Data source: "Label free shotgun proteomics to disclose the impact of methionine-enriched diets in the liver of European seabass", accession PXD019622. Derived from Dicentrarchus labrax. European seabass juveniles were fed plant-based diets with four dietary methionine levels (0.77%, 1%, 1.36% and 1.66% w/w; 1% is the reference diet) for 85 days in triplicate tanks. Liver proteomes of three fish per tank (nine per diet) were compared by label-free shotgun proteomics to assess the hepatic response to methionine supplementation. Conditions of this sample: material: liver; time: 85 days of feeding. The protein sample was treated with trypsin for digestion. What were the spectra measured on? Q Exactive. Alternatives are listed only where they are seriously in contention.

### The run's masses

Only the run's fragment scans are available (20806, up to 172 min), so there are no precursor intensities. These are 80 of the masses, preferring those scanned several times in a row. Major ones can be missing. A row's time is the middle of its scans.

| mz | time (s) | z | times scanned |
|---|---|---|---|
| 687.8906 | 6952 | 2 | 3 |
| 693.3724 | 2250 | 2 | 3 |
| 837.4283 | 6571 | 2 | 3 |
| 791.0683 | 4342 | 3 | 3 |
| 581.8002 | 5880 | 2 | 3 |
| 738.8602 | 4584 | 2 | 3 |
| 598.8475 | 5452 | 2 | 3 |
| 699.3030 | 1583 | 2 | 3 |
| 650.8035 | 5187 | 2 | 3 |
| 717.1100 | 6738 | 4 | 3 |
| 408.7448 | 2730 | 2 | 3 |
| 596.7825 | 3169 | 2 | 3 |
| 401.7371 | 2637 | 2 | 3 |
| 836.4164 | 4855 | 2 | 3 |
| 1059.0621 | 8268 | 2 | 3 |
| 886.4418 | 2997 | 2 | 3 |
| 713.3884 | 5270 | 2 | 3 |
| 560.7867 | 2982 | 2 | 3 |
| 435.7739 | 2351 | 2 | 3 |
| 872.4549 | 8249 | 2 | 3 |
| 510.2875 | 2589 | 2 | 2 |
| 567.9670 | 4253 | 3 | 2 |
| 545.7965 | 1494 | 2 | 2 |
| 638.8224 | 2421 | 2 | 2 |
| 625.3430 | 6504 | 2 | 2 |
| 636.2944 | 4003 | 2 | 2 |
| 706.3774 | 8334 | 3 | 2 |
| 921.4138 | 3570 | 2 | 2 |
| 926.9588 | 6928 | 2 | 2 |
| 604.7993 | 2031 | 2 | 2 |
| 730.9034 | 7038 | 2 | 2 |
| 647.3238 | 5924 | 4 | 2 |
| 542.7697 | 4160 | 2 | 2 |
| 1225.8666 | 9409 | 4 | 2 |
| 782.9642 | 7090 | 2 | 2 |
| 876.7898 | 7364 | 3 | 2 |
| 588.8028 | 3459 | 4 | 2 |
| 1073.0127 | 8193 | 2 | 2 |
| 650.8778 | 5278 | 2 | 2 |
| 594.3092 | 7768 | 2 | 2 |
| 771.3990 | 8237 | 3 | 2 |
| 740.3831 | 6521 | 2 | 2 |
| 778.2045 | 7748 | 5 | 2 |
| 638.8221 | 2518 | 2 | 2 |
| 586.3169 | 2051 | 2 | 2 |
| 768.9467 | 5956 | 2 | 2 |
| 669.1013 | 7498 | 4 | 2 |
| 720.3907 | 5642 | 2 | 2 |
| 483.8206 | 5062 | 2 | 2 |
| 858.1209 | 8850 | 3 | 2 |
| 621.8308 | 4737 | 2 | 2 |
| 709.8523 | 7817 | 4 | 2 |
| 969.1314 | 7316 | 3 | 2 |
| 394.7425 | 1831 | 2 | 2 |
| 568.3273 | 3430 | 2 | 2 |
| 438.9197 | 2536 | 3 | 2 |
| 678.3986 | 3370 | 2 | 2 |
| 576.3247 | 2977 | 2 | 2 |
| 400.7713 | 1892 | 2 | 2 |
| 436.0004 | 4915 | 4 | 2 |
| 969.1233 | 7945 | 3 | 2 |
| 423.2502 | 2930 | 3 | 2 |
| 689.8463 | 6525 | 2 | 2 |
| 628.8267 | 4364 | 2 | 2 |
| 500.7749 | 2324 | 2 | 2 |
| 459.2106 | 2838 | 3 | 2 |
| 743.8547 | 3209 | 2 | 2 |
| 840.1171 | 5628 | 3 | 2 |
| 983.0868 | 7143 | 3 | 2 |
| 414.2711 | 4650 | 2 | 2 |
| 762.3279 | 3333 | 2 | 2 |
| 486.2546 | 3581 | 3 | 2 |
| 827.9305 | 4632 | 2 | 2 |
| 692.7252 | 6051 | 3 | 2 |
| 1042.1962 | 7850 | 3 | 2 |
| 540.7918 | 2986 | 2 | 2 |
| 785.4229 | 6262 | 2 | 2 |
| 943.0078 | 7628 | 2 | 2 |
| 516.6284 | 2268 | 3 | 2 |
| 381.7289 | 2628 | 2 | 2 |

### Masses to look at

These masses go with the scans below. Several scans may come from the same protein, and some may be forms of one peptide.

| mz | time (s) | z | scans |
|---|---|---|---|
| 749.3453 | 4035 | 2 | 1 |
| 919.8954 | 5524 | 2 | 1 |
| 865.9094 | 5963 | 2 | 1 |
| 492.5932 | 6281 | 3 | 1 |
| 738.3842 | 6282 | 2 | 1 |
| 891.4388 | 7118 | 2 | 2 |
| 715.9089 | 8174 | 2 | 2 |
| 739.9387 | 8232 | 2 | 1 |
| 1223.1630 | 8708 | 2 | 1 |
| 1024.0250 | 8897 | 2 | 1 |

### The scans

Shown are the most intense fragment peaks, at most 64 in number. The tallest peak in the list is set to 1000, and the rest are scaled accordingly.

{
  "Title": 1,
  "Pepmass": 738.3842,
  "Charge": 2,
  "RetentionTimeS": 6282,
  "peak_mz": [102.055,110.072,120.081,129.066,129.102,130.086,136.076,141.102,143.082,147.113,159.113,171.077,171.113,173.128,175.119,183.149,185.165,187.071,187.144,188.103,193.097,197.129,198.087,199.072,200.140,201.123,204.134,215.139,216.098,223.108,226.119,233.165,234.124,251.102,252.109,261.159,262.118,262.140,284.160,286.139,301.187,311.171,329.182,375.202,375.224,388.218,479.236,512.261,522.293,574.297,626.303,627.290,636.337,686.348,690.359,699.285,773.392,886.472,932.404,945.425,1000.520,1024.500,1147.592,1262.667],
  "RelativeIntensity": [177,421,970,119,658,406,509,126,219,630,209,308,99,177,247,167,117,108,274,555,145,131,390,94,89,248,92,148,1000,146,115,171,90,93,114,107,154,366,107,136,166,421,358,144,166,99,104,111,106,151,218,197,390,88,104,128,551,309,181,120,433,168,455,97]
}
Fragment annotation: 147.113 [y1] | 262.140 [y2] | 375.224 [y3] | 522.293 [y4] | 636.337 [y5] | 773.392 [y6] | 886.472 [y7] | 1000.520 [y8] | 1147.592 [y9] | 574.297 [y9++] | 216.098 [b2] | 329.182 [b3] | 129.102 [y1-H2O] | 130.086 [y1-NH3] | 198.087 [b2-H2O] | 199.072 [b2-NH3] | 311.171 [b3-H2O] | 686.348 [b6-NH3] | 188.103 [a2] | 301.187 [a3] | 187.144 [int(TL-CO)] | 197.129 [int(TL-H2O)] | 215.139 [int(TL)] | 233.165 [int(LF-CO)] | 234.124 [int(FN-CO)] | 252.109 [int(HN)] | 261.159 [int(LF)] | 262.118 [int(FN)] | 375.202 [int(LFN)] | 479.236 [int(NLHN)] | 512.261 [int(FNLH)] | 110.072 [imm(H)] | 120.081 [imm(F)]
Peptide: NTLFNLHNFLDK
Probability correct: 99%
Close rivals: nothing close
Protein: Phosphatidylinositol-binding clathrin assembly protein (si:ch211-200p22.4, A0A8C4DA06)

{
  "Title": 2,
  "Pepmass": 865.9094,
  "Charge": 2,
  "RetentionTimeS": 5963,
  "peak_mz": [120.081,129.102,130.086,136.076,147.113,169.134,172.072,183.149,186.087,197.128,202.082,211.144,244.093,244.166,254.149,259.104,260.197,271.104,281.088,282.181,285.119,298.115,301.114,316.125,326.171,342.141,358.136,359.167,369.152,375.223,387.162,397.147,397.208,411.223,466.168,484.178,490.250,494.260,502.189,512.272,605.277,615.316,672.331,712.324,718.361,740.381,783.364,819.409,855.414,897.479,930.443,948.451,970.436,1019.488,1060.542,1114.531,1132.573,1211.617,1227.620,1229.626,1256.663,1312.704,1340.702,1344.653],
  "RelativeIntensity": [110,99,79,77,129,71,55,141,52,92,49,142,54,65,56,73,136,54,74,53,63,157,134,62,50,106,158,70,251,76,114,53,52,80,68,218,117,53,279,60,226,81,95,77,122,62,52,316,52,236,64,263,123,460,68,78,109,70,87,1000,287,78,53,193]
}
Fragment annotation: 147.113 [y1] | 260.197 [y2] | 375.223 [y3] | 490.250 [y4] | 605.277 [y5] | 718.361 [y6] | 819.409 [y7] | 948.451 [y8] | 1019.488 [y9] | 1132.573 [y10] | 1229.626 [y11] | 615.316 [y11++] | 1344.653 [y12] | 202.082 [b3] | 259.104 [b4] | 316.125 [b5] | 387.162 [b6] | 502.189 [b7] | 712.324 [b9] | 783.364 [b10] | 129.102 [y1-H2O] | 130.086 [y1-NH3] | 930.443 [y8-H2O] | 1211.617 [y11-H2O] | 298.115 [b5-H2O] | 369.152 [b6-H2O] | 484.178 [b7-H2O] | 359.167 [a6] | 172.072 [int(GGG)] | 183.149 [int(PL-CO)] | 186.087 [int(GGA)] | 211.144 [int(PL)] | 244.093 [int(GAD)] | 282.181 [int(PLA)] | 301.114 [int(GGAD)] | 326.171 [int(DPL)] | 397.208 [int(ADPL)] | 411.223 [int(PLAE)] | 512.272 [int(PLAET)]
Peptide: SGGGGADPLAETIDDDLK
Probability correct: 99%
Close rivals: nothing close
Protein: Haloacid dehalogenase-like hydrolase domain-containing 5 (hdhd5, A0A8C4DLK7)

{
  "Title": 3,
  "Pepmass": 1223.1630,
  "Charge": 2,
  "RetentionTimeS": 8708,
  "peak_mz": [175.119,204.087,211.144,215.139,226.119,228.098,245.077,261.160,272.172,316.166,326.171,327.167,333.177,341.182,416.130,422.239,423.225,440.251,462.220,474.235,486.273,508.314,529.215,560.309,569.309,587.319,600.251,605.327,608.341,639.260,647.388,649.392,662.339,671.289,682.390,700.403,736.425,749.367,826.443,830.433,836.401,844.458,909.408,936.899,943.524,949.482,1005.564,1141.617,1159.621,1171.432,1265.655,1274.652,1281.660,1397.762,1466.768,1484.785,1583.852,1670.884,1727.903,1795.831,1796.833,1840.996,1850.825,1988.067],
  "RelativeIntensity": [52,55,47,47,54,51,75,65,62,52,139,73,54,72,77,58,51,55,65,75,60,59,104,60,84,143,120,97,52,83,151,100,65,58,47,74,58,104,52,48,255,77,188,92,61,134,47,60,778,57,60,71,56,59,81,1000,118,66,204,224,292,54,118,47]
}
Fragment annotation: 333.177 [y3] | 462.220 [y4] | 662.339 [y6] | 749.367 [y7] | 836.401 [y8] | 949.482 [y9] | 1159.621 [y11] | 1274.652 [y12] | 1484.785 [y14] | 1583.852 [y15] | 1670.884 [y16] | 1727.903 [y17] | 1840.996 [y18] | 1988.067 [y19] | 215.139 [b2] | 605.327 [b6] | 1141.617 [y11-H2O] | 1466.768 [y14-H2O] | 341.182 [b4-H2O] | 440.251 [b5-H2O] | 587.319 [b6-H2O] | 700.403 [b7-H2O] | 844.458 [b9-H2O] | 943.524 [b10-H2O] | 211.144 [int(PL)] | 261.160 [int(FL)] | 326.171 [int(PLD)] | 423.225 [int(PLDP)] | 649.392 [int(PLDPLL)]
Peptide: LTGSVFLGSVPLDPLLSSSIEEGK
Probability correct: 99%
Close rivals: nothing close
Protein: Cytosolic Fe-S cluster assembly factor nubp2 (NUBP2, E6ZGY1)

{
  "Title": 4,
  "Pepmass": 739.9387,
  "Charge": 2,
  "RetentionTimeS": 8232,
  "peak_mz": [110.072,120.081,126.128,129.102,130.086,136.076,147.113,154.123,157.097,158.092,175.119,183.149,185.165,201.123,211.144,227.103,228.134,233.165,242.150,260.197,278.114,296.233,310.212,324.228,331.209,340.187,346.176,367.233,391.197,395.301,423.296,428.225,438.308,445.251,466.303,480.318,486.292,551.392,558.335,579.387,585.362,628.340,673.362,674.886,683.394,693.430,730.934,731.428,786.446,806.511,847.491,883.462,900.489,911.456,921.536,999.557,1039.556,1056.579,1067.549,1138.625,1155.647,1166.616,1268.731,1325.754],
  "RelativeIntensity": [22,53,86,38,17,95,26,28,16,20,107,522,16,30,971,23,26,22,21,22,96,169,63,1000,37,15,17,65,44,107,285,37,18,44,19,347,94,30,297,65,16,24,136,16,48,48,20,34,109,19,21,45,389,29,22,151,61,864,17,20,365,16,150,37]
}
Fragment annotation: 175.119 [y1] | 786.446 [y7] | 1268.731 [y11] | 683.394 [y12++] | 211.144 [b2] | 693.430 [b6] | 158.092 [y1-NH3] | 674.886 [y12-NH3++] | 183.149 [a2] | 730.934 [parent-H2O++] | 731.428 [parent-NH3++]
Peptide: IPQQILQGLVDVR
Probability correct: 45%
Close rivals: IVPRLPKEGQDVK, 10%; another sequence or form, 45%
More than one peptide fits the precursor and some of the fragments.
Protein: acylglycerol lipase (abhd6b, A0A8C4HHT1), if the peptide is right

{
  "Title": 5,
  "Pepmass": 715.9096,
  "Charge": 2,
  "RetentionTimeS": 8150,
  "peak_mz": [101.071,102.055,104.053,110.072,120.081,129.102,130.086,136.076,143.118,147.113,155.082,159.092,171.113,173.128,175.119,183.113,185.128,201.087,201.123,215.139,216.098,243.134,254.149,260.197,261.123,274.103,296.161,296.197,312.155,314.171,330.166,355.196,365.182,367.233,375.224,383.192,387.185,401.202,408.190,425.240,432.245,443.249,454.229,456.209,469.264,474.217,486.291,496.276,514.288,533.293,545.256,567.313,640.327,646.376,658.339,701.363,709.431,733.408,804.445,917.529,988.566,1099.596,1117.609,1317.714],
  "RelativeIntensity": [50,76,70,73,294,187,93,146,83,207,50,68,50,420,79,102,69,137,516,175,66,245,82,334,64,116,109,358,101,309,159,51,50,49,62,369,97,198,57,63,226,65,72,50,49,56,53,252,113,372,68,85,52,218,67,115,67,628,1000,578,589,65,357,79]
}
Fragment annotation: 147.113 [y1] | 260.197 [y2] | 375.224 [y3] | 432.245 [y4] | 533.293 [y5] | 646.376 [y6] | 733.408 [y7] | 804.445 [y8] | 917.529 [y9] | 988.566 [y10] | 1117.609 [y11] | 1317.714 [y13] | 201.123 [b2] | 443.249 [b4] | 514.288 [b5] | 129.102 [y1-H2O] | 130.086 [y1-NH3] | 1099.596 [y11-H2O] | 183.113 [b2-H2O] | 296.197 [b3-H2O] | 425.240 [b4-H2O] | 496.276 [b5-H2O] | 173.128 [a2] | 486.291 [a5] | 185.128 [int(AL)] | 201.087 [int(EA)] | 215.139 [int(LT)] | 243.134 [int(IE)] | 274.103 [int(TGD)] | 296.161 [int(IEA-H2O)] | 312.155 [int(SIE-H2O)] | 314.171 [int(IEA)] | 330.166 [int(SIE)] | 387.185 [int(LTGD)] | 401.202 [int(SIEA)] | 102.055 [imm(E)]
Peptide: LSIEALASLTGDLK
Probability correct: 99%
Close rivals: nothing close
Protein: creatine kinase (CKB, A0A8C4EF99)

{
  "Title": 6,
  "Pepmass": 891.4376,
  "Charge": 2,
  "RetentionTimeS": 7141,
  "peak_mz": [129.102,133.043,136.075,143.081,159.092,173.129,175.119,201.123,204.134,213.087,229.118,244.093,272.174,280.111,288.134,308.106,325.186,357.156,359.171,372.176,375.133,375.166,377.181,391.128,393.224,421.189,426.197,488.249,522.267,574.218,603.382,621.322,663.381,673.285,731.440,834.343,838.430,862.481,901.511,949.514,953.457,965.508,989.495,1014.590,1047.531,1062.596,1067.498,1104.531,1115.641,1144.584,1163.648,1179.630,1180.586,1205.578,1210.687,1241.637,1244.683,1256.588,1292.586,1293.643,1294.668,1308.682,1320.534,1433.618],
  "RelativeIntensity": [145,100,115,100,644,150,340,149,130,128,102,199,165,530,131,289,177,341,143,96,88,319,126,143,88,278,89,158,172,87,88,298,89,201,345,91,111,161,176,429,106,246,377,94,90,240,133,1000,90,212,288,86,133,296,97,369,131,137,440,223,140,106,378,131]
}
Fragment annotation: 175.119 [y1] | 393.224 [y3] | 522.267 [y4] | 1104.531 [y9] | 1205.578 [y10] | 143.081 [b2] | 377.181 [b4] | 359.171 [b4-H2O]
Peptide: AAFSLSTPEQIDEAFR
Probability correct: 99%
Close rivals: nothing close
Protein: Kynurenine/alpha-aminoadipate aminotransferase, mitochondrial (aadat, A0A8C4F2Q4)

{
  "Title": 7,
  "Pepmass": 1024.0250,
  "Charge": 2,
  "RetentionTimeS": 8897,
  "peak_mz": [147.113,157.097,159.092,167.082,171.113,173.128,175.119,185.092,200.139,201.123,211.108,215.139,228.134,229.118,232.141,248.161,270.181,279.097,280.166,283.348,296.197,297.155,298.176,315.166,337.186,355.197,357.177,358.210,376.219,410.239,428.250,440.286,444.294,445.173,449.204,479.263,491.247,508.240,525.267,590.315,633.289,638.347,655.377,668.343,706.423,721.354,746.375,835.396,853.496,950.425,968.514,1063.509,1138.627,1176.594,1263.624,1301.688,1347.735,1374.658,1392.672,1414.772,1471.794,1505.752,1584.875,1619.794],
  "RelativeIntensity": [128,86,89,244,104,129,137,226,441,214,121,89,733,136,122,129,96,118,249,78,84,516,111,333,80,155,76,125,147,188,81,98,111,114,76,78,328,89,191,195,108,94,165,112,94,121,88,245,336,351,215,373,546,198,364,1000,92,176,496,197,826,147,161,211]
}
Fragment annotation: 147.113 [y1] | 248.161 [y2] | 376.219 [y3] | 491.247 [y4] | 590.315 [y5] | 721.354 [y6] | 835.396 [y7] | 950.425 [y8] | 1063.509 [y9] | 1176.594 [y10] | 1263.624 [y11] | 1392.672 [y12] | 1505.752 [y13] | 1619.794 [y14] | 228.134 [b2] | 315.166 [b3] | 428.250 [b4] | 655.377 [b6] | 358.210 [y3-H2O] | 1374.658 [y12-H2O] | 211.108 [b2-NH3] | 297.155 [b3-H2O] | 410.239 [b4-H2O] | 525.267 [b5-NH3] | 638.347 [b6-NH3] | 200.139 [a2] | 173.128 [int(LS-CO)] | 201.123 [int(LS)] | 229.118 [int(ID)] | 357.177 [int(NIE)]
Peptide: NLSLNIESLIDNMVDQTK
Probability correct: 99%
Close rivals: nothing close
Protein: Diaphanous related formin 1 (A0A8C4I047)

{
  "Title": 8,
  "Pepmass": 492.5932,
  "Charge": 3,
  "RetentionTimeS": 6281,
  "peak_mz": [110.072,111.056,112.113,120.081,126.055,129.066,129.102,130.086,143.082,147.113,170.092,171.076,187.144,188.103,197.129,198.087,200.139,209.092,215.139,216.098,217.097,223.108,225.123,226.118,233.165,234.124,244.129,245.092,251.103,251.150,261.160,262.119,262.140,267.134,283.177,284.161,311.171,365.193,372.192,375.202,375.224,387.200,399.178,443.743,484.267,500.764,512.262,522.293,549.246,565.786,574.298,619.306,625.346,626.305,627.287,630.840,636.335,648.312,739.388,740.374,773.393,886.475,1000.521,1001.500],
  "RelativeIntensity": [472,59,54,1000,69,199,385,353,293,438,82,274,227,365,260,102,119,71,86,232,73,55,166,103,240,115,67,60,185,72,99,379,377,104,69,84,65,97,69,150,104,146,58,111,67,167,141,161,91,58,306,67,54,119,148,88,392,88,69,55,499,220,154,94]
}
The same neutral mass as scan 1, in a different charge state and at about the same time. Recurring here: scan 1's y2, y3, y4, y5, y6, y7, y8 and y9++.
Fragment annotation: 147.113 [y1] | 262.140 [y2] | 375.224 [y3] | 522.293 [y4] | 636.335 [y5] | 773.393 [y6] | 387.200 [y6++] | 886.475 [y7] | 443.743 [y7++] | 1000.521 [y8] | 500.764 [y8++] | 574.298 [y9++] | 630.840 [y10++] | 216.098 [b2] | 129.102 [y1-H2O] | 130.086 [y1-NH3] | 244.129 [y2-H2O] | 619.306 [y5-NH3] | 565.786 [y9-NH3++] | 198.087 [b2-H2O] | 311.171 [b3-H2O] | 188.103 [a2] | 187.144 [int(TL-CO)] | 197.129 [int(TL-H2O)] | 215.139 [int(TL)] | 233.165 [int(LF-CO)] | 234.124 [int(FN-CO)] | 251.150 [int(LH)] | 261.160 [int(LF)] | 262.119 [int(FN)] | 365.193 [int(NLH)] | 375.202 [int(LFN)] | 399.178 [int(HNF)] | 512.262 [int(FNLH)] | 110.072 [imm(H)] | 120.081 [imm(F)]
Peptide: NTLFNLHNFLDK
Probability correct: 99%
Close rivals: nothing close
Protein: Phosphatidylinositol-binding clathrin assembly protein (si:ch211-200p22.4, A0A8C4DA06)

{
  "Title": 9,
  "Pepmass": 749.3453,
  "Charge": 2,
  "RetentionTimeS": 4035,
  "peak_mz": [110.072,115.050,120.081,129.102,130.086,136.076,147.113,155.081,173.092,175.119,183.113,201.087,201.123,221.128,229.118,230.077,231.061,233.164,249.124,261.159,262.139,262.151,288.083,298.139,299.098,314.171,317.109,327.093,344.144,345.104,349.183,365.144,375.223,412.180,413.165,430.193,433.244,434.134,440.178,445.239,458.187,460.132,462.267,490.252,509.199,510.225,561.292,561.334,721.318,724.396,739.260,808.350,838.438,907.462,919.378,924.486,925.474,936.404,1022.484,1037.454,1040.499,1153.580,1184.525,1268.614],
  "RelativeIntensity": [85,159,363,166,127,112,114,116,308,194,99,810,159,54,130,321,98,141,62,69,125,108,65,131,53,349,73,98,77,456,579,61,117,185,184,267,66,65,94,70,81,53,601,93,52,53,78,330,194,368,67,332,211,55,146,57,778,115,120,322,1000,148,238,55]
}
Fragment annotation: 175.119 [y1] | 262.151 [y2] | 349.183 [y3] | 462.267 [y4] | 561.334 [y5] | 724.396 [y6] | 838.438 [y7] | 925.474 [y8] | 1040.499 [y9] | 1153.580 [y10] | 1268.614 [y11] | 115.050 [b2] | 230.077 [b3] | 345.104 [b4] | 458.187 [b5] | 445.239 [y4-NH3] | 907.462 [y8-H2O] | 1022.484 [y9-H2O] | 327.093 [b4-H2O] | 440.178 [b5-H2O] | 317.109 [a4] | 430.193 [a5] | 183.113 [int(LS-H2O)] | 201.123 [int(LS)] | 229.118 [int(DL)] | 231.061 [int(DD)] | 288.083 [int(GDD)] | 344.144 [int(DDL)] | 365.144 [int(SNY)] | 136.076 [imm(Y)]
Peptide: GGDDLDSNYVLSSR
Probability correct: 99%
Close rivals: nothing close
Protein: creatine kinase (CKB, A0A8C4EF99)

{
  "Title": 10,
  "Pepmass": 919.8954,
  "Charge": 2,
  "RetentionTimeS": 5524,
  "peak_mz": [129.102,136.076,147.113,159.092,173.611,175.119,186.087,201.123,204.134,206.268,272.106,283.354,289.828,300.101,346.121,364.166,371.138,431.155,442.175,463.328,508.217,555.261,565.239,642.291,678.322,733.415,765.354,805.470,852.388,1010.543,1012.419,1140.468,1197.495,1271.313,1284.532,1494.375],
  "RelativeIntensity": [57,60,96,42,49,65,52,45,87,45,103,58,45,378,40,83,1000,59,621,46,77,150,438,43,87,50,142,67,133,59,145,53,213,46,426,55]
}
Fragment annotation: 147.113 [y1] | 204.134 [y2] | 364.166 [y3] | 508.217 [y5] | 565.239 [y6] | 678.322 [y7] | 765.354 [y8] | 852.388 [y9] | 1012.419 [y10] | 1140.468 [y11] | 1197.495 [y12] | 1284.532 [y13] | 300.101 [b3] | 371.138 [b4] | 442.175 [b5] | 555.261 [b6] | 642.291 [b7] | 129.102 [y1-H2O] | 272.106 [a3] | 186.087 [int(GQ)] | 201.123 [int(LS)]
Peptide: C[Pyro-carbamidomethyl]GVAALSGQC[Carbamidomethyl]SSLGGSC[Carbamidomethyl]GK
Probability correct: 70%
Close rivals: another sequence or form, 30%
Protein: Microfibril associated protein 2 (mfap2, A0A8P4GIH6), if the peptide is right

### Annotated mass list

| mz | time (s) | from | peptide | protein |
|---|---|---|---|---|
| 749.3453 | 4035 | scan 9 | GGDDLDSNYVLSSR | CKB |
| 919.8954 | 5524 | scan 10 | C[Pyro-carbamidomethyl]GVAALSGQC[Carbamidomethyl]SSLGGSC[Carbamidomethyl]GK (uncertain) | mfap2, if the peptide is right |
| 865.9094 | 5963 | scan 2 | SGGGGADPLAETIDDDLK | hdhd5 |
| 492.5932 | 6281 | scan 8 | NTLFNLHNFLDK | si:ch211-200p22.4 |
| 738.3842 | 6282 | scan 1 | NTLFNLHNFLDK | si:ch211-200p22.4 |
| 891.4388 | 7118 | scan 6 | AAFSLSTPEQIDEAFR | aadat |
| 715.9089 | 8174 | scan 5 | LSIEALASLTGDLK | CKB |
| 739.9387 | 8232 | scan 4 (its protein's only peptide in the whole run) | IPQQILQGLVDVR (only a guess) | abhd6b, if the peptide is right (rests on one peptide) |
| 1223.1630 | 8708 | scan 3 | LTGSVFLGSVPLDPLLSSSIEEGK | NUBP2 |
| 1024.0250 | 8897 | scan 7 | NLSLNIESLIDNMVDQTK | Diaphanous related formin 1 (A0A8C4I047) |

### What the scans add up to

- Scans 5 and 9: 2 peptides of creatine kinase (CKB, A0A8C4EF99). These scans cover residues 183-196 and 223-236 of its 447 residues.